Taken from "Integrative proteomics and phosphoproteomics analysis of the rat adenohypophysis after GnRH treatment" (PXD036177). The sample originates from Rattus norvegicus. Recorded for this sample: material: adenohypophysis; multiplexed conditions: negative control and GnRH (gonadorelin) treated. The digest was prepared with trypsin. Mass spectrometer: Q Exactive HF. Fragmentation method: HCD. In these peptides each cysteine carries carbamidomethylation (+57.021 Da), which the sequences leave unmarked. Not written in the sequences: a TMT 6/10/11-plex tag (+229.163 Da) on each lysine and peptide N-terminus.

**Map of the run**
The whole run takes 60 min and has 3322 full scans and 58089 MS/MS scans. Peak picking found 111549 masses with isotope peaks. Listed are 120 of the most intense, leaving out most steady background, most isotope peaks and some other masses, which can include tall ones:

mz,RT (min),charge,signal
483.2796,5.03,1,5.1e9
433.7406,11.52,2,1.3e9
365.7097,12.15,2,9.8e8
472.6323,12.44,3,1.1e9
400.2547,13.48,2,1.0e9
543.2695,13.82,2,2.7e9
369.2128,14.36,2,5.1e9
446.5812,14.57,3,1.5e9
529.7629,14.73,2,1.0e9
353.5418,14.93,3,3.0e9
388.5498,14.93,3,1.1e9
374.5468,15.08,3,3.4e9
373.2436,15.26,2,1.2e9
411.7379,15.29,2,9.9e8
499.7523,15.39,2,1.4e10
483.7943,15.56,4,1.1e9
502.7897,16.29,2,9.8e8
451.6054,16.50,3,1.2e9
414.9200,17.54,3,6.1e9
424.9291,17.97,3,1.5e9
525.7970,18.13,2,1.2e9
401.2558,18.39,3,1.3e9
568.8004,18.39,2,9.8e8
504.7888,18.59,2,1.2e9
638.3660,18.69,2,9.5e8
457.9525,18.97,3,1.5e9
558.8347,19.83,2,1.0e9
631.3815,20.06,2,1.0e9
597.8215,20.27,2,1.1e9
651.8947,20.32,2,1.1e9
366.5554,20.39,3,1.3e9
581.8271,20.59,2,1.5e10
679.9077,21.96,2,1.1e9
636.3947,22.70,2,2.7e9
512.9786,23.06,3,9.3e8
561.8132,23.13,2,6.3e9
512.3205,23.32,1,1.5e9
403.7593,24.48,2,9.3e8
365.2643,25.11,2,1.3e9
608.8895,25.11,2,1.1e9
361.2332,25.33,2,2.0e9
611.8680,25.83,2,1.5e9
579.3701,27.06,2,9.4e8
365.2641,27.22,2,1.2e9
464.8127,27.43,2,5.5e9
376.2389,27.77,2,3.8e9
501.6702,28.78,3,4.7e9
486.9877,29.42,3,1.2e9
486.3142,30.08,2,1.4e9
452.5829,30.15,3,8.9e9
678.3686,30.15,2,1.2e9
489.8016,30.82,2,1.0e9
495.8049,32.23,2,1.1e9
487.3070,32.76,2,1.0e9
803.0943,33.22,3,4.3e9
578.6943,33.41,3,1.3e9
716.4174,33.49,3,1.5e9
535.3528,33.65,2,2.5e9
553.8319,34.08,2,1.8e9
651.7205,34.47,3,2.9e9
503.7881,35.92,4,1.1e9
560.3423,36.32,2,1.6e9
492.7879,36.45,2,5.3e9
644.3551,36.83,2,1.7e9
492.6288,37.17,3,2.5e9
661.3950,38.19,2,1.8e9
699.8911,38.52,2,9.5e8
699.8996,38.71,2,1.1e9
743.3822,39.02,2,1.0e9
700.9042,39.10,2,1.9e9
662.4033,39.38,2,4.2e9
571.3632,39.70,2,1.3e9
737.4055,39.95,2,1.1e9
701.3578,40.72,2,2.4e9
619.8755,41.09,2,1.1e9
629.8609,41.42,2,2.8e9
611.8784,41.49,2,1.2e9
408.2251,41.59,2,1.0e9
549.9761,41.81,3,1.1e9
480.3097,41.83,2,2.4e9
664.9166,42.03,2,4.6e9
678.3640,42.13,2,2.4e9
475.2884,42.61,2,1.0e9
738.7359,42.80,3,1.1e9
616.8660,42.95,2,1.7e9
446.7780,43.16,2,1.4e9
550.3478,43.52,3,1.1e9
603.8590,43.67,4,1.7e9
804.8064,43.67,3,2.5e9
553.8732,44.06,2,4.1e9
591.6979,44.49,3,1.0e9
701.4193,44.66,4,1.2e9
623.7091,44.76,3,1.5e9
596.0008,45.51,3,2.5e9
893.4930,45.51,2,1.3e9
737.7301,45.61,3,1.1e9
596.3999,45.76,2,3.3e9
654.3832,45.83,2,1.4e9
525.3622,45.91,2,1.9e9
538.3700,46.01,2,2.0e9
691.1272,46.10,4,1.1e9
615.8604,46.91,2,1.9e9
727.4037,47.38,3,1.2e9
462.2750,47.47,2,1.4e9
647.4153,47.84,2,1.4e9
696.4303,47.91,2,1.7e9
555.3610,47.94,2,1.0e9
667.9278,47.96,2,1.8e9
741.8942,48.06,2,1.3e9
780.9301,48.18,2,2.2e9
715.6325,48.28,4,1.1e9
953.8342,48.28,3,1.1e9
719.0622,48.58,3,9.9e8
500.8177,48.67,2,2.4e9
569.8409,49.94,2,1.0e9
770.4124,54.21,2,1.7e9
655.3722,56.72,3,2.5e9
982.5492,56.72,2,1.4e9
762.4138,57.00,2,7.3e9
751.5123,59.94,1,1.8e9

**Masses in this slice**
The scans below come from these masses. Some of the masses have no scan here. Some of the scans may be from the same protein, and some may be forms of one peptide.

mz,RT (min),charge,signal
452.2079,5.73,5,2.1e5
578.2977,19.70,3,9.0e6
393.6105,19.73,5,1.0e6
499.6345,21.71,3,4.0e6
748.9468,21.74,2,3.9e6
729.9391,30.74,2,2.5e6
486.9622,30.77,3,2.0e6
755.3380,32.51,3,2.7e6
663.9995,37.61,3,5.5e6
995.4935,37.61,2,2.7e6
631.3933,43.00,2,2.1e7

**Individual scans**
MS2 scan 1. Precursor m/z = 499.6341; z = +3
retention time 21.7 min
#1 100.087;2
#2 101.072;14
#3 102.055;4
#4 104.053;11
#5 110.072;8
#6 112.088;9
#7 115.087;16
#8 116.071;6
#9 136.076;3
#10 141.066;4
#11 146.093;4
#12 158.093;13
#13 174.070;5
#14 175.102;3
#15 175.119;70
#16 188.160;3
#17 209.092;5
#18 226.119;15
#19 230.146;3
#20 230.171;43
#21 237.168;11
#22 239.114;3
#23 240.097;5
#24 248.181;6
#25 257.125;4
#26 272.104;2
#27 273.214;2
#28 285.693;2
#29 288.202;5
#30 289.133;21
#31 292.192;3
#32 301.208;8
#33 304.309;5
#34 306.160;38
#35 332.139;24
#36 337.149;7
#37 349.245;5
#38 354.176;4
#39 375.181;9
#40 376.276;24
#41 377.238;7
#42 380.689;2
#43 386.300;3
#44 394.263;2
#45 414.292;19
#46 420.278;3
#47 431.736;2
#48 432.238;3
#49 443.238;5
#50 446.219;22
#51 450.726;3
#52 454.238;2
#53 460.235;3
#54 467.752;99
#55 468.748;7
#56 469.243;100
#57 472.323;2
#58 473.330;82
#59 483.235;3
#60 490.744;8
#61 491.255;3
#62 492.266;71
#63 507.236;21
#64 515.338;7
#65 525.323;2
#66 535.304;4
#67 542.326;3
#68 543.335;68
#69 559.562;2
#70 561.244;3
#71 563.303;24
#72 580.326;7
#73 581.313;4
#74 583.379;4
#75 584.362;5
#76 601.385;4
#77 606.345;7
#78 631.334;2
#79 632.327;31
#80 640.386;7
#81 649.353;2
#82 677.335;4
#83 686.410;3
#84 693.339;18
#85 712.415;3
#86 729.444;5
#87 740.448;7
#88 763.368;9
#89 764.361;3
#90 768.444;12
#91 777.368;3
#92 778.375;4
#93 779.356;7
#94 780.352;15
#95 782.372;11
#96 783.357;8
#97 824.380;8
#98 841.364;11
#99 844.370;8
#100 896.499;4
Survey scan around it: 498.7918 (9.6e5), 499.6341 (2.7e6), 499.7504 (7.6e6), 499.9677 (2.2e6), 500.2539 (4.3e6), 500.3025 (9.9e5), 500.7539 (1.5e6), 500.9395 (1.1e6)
Labelled peaks: 101.07 -> Imm-Q, 102.06 -> Imm-E, 230.17 -> cleaved tag, 237.17 -> y_2++, 273.21 -> a_1, 301.21 -> b_1, 354.18 -> int(PQQ), 376.28 -> y_1, 386.30 -> a_2, 414.29 -> b_2, 473.33 -> y_2, 515.34 -> a_3, 525.32 -> b_3-H2O, 543.34 -> b_3, 583.38 -> y_3-H2O, 584.36 -> y_3-NH3, 601.39 -> y_3, 640.39 -> b_4, 712.42 -> y_4-NH3, 729.44 -> y_4, 740.45 -> a_5, 768.44 -> b_5, 896.50 -> b_6
Assignment: AIEPQQQPK, almost certain, 99%

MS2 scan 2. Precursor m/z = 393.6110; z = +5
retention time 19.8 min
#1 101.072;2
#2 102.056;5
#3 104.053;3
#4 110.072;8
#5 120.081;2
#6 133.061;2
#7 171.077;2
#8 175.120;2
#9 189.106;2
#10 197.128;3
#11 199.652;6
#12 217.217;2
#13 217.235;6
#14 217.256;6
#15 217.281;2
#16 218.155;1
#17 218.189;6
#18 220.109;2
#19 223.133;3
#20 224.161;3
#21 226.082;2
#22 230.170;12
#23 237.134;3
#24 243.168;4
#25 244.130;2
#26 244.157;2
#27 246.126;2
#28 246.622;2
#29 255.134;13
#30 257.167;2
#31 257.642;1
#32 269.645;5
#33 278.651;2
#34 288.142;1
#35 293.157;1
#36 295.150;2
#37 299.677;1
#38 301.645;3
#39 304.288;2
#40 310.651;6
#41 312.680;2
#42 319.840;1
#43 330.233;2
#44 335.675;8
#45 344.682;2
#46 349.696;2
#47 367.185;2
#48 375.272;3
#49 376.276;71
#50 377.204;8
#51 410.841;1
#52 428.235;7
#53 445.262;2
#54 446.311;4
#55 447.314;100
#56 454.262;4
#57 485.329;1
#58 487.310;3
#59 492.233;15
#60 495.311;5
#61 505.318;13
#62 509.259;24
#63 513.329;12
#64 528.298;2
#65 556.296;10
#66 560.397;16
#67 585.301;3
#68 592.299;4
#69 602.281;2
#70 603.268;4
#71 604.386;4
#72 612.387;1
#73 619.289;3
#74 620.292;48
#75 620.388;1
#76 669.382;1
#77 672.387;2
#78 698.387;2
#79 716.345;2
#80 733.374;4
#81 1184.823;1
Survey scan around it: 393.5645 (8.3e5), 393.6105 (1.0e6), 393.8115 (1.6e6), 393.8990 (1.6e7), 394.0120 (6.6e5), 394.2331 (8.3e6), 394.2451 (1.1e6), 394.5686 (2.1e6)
Labelled peaks: 102.06 -> Imm-E, 104.05 -> Imm-M, 110.07 -> Imm-H, 120.08 -> Imm-F, 230.17 -> cleaved tag, 257.17 -> y_2++, 293.16 -> b_3++, 349.70 -> b_4++, 376.28 -> y_1, 454.26 -> b_2, 513.33 -> y_2, 585.30 -> b_3, 698.39 -> b_4
Assignment: SHMIPENEFHHK, highly likely, 90%

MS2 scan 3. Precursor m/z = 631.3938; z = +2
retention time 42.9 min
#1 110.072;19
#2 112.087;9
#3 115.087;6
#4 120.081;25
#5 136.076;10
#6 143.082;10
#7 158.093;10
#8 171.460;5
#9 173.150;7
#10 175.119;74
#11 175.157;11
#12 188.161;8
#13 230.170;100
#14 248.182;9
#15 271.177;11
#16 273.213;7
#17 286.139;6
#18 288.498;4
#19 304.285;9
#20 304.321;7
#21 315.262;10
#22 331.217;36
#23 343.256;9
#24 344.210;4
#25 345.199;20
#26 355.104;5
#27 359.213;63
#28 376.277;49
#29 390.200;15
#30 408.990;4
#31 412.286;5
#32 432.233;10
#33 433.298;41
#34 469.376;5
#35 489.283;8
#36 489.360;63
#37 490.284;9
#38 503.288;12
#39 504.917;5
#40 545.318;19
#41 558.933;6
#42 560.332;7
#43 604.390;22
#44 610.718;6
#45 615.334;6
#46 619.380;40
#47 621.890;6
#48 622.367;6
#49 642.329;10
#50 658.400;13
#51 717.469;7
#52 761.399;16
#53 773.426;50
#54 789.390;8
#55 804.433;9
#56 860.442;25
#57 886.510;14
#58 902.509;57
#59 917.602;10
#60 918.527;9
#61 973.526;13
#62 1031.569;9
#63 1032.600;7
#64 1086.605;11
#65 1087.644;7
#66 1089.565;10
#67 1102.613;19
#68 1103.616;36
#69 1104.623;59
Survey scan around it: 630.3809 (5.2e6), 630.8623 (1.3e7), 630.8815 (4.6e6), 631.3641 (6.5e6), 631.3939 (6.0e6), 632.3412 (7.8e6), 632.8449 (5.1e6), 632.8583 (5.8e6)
Labelled peaks: 230.17 -> cleaved tag, 345.20 -> b_1, 376.28 -> y_1, 432.23 -> b_2, 489.36 -> y_2, 545.32 -> b_3, 604.39 -> y_3, 658.40 -> b_4, 717.47 -> y_4, 773.43 -> b_5, 886.51 -> b_6, 917.60 -> y_6
Assignment: DSILDIK, about even, 45% / DSLIDLK, about even, 45%
I/L variants: identical fragment masses.

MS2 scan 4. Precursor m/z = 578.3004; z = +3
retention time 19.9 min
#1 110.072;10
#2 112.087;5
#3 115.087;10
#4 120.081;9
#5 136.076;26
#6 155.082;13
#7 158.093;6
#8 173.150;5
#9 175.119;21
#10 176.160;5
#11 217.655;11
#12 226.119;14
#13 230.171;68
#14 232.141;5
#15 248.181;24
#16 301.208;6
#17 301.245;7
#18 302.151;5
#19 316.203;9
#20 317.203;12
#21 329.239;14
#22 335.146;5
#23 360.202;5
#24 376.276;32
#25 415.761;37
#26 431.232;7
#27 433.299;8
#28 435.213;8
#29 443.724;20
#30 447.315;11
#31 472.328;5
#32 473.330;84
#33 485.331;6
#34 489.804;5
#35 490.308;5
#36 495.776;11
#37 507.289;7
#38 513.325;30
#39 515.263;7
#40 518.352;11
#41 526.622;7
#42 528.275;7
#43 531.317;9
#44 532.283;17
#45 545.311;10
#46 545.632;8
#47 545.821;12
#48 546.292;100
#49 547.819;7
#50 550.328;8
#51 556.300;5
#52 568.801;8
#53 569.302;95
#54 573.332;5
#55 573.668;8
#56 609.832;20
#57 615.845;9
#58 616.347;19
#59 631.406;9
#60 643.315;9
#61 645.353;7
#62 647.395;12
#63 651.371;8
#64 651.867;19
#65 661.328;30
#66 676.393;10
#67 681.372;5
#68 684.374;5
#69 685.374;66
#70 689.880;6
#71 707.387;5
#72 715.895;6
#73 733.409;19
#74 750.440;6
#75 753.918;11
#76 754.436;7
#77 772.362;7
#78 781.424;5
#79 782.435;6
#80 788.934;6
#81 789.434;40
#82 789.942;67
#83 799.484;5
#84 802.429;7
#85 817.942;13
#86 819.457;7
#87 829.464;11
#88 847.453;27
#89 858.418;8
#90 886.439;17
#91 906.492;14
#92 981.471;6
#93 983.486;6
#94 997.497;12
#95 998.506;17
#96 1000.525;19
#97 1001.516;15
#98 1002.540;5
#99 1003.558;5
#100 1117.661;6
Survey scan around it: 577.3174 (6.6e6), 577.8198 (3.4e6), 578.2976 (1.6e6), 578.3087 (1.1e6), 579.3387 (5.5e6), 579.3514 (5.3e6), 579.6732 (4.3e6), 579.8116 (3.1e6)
Labelled peaks: 112.09 -> Imm-R-NH3, 136.08 -> Imm-Y, 158.09 -> y_1-NH3, 175.12 -> y_1, 230.17 -> cleaved tag, 232.14 -> y_2, 317.20 -> b_1, 360.20 -> y_3, 431.23 -> y_4, 435.21 -> y_8-NH3++, 443.72 -> y_8++, 485.33 -> a_3, 513.33 -> b_3, 515.26 -> y_5-NH3, 532.28 -> y_5, 643.32 -> y_6-H2O, 661.33 -> y_6, 676.39 -> b_4, 733.41 -> b_5, 772.36 -> y_7-NH3, 819.46 -> a_6, 847.45 -> b_6, 886.44 -> y_8
Assignment: SPVYGNPQETAQGR, almost certain, 99%

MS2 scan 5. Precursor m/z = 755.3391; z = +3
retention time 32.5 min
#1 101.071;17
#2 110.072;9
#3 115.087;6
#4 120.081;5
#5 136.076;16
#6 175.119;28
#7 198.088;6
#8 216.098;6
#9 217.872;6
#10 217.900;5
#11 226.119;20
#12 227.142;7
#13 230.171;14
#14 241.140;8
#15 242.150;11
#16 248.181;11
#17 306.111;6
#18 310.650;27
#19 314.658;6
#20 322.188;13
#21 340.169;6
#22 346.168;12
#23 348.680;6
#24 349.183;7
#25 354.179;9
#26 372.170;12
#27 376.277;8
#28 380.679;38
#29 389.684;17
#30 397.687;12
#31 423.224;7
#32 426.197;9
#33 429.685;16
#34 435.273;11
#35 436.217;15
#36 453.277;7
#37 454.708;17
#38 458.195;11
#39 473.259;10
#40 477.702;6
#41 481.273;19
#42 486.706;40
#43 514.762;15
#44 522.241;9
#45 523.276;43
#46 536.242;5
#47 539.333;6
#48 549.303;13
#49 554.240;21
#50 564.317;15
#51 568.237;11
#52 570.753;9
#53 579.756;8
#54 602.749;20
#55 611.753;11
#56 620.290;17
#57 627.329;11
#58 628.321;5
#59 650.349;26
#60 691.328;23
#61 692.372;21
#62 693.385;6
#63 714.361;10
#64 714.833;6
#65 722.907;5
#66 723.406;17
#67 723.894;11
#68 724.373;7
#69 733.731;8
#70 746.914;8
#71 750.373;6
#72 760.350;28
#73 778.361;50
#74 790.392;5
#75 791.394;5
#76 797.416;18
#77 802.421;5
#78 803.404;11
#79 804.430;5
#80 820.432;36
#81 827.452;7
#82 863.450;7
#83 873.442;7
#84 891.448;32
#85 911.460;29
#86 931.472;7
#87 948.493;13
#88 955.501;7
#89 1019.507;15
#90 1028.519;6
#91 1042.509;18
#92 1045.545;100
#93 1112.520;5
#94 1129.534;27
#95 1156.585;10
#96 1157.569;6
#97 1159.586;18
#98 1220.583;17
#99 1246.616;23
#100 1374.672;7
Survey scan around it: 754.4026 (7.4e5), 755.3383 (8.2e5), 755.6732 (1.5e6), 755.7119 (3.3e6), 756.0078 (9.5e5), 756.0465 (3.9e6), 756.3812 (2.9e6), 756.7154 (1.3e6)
Labelled peaks: 110.07 -> Imm-H, 120.08 -> Imm-F, 136.08 -> Imm-Y, 175.12 -> y_1, 230.17 -> cleaved tag, 241.14 -> b_3++, 314.66 -> b_4++, 349.18 -> y_3, 372.17 -> b_5++, 429.69 -> b_6++, 436.22 -> y_4, 453.28 -> a_3, 458.20 -> b_7++, 477.70 -> b_8-H2O++, 481.27 -> b_3, 486.71 -> b_8++, 549.30 -> y_5, 568.24 -> b_9++, 602.75 -> b_10-H2O++, 611.75 -> b_10++, 650.35 -> y_6, 797.42 -> y_7, 911.46 -> y_8, 1042.51 -> y_9, 1129.53 -> y_10
Assignment: GGHM[Oxidation]DDGGYSMNFTLSSSR, almost certain, 99%
Likely also present: ENM[Oxidation]ASLQSNPQQQELFR, charge 3, m/z 755.71; its peaks: 322.19 -> y_2, 435.27 -> y_3, 473.26 -> b_2, 564.32 -> y_4, 620.29 -> b_3, 691.33 -> b_4, 692.37 -> y_5, 778.36 -> b_5, 820.43 -> y_6, 891.45 -> b_6, 948.49 -> y_7, 1019.51 -> b_7, 1045.55 -> y_8, 1159.59 -> y_9, 1220.58 -> b_9, 1246.62 -> y_10, 1374.67 -> y_11

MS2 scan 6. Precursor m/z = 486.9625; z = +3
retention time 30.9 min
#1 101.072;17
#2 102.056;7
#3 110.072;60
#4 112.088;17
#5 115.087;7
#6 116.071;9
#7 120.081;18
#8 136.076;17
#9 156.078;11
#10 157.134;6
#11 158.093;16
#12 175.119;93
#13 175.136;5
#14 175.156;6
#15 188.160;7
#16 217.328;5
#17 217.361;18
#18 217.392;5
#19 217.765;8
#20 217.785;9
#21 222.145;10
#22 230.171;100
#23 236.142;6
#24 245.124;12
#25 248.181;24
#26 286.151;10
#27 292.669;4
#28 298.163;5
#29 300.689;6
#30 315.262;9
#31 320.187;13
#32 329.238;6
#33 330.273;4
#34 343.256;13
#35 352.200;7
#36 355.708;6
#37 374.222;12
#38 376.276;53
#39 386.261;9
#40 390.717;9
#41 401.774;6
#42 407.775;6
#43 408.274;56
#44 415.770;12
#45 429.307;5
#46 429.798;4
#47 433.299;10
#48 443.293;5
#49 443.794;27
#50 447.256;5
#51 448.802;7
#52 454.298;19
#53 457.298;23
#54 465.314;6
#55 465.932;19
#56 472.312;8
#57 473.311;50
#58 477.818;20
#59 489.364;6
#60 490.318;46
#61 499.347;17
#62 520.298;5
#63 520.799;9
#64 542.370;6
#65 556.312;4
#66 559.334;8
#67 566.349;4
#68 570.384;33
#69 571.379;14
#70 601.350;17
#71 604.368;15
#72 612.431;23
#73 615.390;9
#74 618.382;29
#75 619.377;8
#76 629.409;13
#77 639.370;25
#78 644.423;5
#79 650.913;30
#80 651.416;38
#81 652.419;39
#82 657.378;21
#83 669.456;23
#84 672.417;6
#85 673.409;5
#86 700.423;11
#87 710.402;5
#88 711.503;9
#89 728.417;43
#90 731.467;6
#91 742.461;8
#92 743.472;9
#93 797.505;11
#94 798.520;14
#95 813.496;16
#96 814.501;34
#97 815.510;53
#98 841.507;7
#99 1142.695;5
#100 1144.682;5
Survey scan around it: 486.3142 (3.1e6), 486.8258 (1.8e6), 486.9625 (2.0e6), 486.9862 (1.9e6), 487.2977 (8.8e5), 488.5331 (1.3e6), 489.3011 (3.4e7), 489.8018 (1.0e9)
Labelled peaks: 101.07 -> Imm-Q, 230.17 -> cleaved tag, 374.22 -> b_2, 376.28 -> y_1, 472.31 -> y_2-H2O, 490.32 -> y_2, 601.35 -> y_3-NH3, 618.38 -> y_3, 639.37 -> b_5-H2O, 657.38 -> b_5, 700.42 -> a_6, 710.40 -> b_6-H2O, 728.42 -> b_6, 731.47 -> y_4, 841.51 -> b_7
Assignment: GSPVSALQNK, almost certain, 99%

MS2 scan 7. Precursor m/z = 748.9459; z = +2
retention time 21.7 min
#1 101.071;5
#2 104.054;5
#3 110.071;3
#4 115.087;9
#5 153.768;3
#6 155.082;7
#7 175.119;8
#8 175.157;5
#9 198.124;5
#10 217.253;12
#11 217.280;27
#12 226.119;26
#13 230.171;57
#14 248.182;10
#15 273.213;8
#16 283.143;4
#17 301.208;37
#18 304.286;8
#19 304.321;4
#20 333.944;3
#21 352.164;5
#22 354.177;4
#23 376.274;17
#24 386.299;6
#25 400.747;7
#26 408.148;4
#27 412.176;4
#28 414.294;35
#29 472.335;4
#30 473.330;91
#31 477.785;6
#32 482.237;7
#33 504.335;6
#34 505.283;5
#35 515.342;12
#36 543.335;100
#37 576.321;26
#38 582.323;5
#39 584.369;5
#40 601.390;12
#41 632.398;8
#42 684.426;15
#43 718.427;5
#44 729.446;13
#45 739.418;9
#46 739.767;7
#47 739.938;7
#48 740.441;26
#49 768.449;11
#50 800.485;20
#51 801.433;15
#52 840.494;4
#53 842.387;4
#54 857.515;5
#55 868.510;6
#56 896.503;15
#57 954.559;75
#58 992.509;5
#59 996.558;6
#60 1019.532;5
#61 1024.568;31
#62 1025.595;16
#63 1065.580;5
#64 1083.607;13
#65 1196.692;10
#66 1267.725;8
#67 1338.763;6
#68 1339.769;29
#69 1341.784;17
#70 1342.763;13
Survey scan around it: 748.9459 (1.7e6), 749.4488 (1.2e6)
Same neutral mass as scan 1, at another charge and at about the same time. Recurring here: that scan's b_2, b_3, b_5, b_6, y_1, y_2, y_3 and y_4.
Labelled peaks: 101.07 -> Imm-Q, 198.12 -> int(PQ-CO), 226.12 -> int(PQ), 230.17 -> cleaved tag, 273.21 -> a_1, 301.21 -> b_1, 354.18 -> int(PQQ), 376.27 -> y_1, 386.30 -> a_2, 414.29 -> b_2, 473.33 -> y_2, 477.79 -> y_6++, 482.24 -> int(PQQQ), 515.34 -> a_3, 543.34 -> b_3, 584.37 -> y_3-NH3, 601.39 -> y_3, 729.45 -> y_4, 739.94 -> p-H2O++, 740.44 -> p-NH3++, 768.45 -> b_5, 840.49 -> y_5-NH3, 857.52 -> y_5, 868.51 -> a_6, 896.50 -> b_6, 954.56 -> y_6, 1024.57 -> b_7, 1065.58 -> y_7-H2O, 1083.61 -> y_7, 1196.69 -> y_8
Assignment: AIEPQQQPK, almost certain, 99%

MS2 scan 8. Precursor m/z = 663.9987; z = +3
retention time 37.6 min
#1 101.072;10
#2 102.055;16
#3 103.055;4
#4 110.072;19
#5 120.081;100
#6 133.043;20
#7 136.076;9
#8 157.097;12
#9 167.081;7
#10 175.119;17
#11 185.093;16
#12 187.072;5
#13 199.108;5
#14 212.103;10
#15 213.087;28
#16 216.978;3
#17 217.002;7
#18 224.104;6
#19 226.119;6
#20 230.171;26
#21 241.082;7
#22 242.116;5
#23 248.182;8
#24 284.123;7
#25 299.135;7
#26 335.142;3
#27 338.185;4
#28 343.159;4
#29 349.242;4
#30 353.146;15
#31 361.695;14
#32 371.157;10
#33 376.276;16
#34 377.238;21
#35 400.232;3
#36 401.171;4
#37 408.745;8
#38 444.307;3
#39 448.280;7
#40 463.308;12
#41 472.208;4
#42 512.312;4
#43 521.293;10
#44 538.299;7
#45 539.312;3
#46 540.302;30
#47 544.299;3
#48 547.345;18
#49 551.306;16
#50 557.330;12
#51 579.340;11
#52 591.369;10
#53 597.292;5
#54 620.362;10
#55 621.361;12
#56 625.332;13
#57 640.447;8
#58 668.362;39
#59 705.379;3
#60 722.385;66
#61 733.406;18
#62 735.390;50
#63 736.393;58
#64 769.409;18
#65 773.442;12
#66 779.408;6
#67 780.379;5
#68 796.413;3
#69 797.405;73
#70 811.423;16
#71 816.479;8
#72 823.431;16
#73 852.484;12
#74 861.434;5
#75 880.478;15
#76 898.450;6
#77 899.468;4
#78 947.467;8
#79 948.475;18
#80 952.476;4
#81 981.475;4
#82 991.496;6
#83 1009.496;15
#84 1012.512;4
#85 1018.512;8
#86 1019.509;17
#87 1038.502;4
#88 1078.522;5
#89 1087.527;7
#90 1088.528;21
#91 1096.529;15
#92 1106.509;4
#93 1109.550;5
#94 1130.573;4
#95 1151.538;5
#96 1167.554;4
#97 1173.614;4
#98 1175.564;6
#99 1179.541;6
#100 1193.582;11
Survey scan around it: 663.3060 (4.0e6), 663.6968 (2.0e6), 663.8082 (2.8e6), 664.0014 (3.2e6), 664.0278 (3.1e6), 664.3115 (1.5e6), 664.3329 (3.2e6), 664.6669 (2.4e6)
Labelled peaks: 101.07 -> Imm-Q, 102.06 -> Imm-E, 120.08 -> Imm-F, 136.08 -> Imm-Y, 175.12 -> y_1, 224.10 -> int(PSG-H2O), 230.17 -> cleaved tag, 242.12 -> int(PSG), 338.19 -> y_2, 349.24 -> a_1, 361.70 -> y_6++, 371.16 -> int(EPSG), 377.24 -> b_1, 472.21 -> int(PSGET), 512.31 -> a_2, 538.30 -> y_4, 540.30 -> b_2, 597.29 -> y_11++, 625.33 -> y_5, 668.36 -> b_3, 722.39 -> y_6, 769.41 -> a_4, 780.38 -> b_4-NH3, 797.41 -> b_4, 823.43 -> y_7, 952.48 -> y_8, 1009.50 -> y_9, 1038.50 -> b_7, 1078.52 -> y_10-H2O, 1096.53 -> y_10, 1167.55 -> b_8, 1175.56 -> y_11-H2O, 1193.58 -> y_11
Assignment: FYQEPSGETPSSLYR, almost certain, 99%
Likely also present: FAVPEPTSDPQQSK, charge 3, m/z 663.70; its peaks: 376.28 -> y_1, 448.28 -> b_2, 463.31 -> y_2, 547.35 -> b_3, 591.37 -> y_3, 773.44 -> b_5, 816.48 -> y_5

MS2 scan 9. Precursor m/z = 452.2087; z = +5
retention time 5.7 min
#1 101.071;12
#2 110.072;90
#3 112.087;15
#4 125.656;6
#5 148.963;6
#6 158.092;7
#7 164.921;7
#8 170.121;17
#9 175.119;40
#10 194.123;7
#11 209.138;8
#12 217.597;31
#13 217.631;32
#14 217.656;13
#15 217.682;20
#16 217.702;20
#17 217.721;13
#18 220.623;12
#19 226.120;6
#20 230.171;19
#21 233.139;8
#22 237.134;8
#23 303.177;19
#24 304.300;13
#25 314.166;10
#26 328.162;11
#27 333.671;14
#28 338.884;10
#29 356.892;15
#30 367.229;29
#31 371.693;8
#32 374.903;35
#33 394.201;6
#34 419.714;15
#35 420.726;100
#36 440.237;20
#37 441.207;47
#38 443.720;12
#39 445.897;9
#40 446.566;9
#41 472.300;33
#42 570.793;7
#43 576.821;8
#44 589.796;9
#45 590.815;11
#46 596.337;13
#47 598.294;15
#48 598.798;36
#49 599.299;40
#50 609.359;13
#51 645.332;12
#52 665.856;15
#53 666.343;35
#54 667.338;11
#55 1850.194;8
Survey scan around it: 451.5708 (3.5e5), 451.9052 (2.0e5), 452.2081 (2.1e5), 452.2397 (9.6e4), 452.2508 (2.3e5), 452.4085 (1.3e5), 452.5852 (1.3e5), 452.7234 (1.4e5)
Labelled peaks: 101.07 -> Imm-Q, 110.07 -> Imm-H, 112.09 -> Imm-R-NH3, 158.09 -> y_1-NH3, 175.12 -> y_1, 220.62 -> y_4++, 230.17 -> cleaved tag, 303.18 -> y_3, 328.16 -> b_3++, 333.67 -> y_6++, 367.23 -> b_1, 440.24 -> y_4, 570.79 -> y_10++, 666.34 -> y_6
Assignment: HQCMCGNTHVHPEHAGR, highly likely, 90%

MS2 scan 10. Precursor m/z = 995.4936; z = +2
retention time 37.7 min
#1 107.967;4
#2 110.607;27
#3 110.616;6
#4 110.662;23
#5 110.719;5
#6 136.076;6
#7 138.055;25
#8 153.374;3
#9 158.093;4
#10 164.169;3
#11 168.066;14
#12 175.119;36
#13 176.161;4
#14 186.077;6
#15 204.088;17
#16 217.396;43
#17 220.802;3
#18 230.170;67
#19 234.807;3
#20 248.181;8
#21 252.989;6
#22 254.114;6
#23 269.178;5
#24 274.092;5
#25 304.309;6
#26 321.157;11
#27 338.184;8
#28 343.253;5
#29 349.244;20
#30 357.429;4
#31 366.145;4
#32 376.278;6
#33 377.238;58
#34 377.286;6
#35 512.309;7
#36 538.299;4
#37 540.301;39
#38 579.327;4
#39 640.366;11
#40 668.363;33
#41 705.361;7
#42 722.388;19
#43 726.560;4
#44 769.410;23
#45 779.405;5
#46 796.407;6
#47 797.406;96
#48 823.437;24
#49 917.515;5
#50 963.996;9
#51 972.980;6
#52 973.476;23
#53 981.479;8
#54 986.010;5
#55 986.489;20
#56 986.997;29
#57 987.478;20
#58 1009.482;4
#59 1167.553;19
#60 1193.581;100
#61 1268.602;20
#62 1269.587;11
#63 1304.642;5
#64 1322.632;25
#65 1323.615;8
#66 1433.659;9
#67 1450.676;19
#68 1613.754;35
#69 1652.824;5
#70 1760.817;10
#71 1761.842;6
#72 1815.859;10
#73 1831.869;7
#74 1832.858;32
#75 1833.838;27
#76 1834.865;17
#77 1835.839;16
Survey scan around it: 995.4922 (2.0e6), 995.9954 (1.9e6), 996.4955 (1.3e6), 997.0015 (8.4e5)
Same neutral mass as scan 8, at another charge and at about the same time. Shared peaks include scan 8's b_8, y_1, y_2, y_4, y_6, y_7, y_9 and y_11.
Labelled peaks: 136.08 -> Imm-Y, 158.09 -> y_1-NH3, 175.12 -> y_1, 230.17 -> cleaved tag, 321.16 -> y_2-NH3, 338.18 -> y_2, 349.24 -> a_1, 377.24 -> b_1, 512.31 -> a_2, 538.30 -> y_4, 540.30 -> b_2, 640.37 -> a_3, 668.36 -> b_3, 705.36 -> y_6-NH3, 722.39 -> y_6, 769.41 -> a_4, 779.41 -> b_4-H2O, 797.41 -> b_4, 823.44 -> y_7, 981.48 -> b_6, 986.49 -> p-H2O++, 987.00 -> p-NH3++, 1009.48 -> y_9, 1167.55 -> b_8, 1193.58 -> y_11, 1268.60 -> b_9, 1322.63 -> y_12, 1433.66 -> y_13-NH3, 1450.68 -> y_13, 1613.75 -> y_14, 1652.82 -> b_13, 1815.86 -> b_14
Assignment: FYQEPSGETPSSLYR, almost certain, 99%

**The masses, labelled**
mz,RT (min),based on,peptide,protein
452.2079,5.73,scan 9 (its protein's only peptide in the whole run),HQCMCGNTHVHPEHAGR,Hdac5 (rests on one peptide)
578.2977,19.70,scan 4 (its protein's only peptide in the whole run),SPVYGNPQETAQGR,Snx25 (rests on one peptide)
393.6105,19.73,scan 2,SHMIPENEFHHK,Thoc2
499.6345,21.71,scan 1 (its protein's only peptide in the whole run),AIEPQQQPK,Ndufaf4 (rests on one peptide)
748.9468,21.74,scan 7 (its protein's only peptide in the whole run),AIEPQQQPK,Ndufaf4 (rests on one peptide)
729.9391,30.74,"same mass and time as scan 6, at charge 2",GSPVSALQNK,Thoc2
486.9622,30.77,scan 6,GSPVSALQNK,Thoc2
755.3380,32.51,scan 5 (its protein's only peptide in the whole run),GGHM[Oxidation]DDGGYSMNFTLSSSR,Rbmx (rests on one peptide)
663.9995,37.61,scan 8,FYQEPSGETPSSLYR,Thoc2
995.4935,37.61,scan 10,FYQEPSGETPSSLYR,Thoc2
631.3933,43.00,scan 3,DSILDIK (I or L uncertain),Thoc2

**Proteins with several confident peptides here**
- Scans 2, 3, 6, 8 and 10: 4 peptides of THO complex subunit 2 (Thoc2, A0A0G2K8V3). These scans cover residues 254-268, 406-415, 1178-1189 and 1453-1459 of its 1621 residues.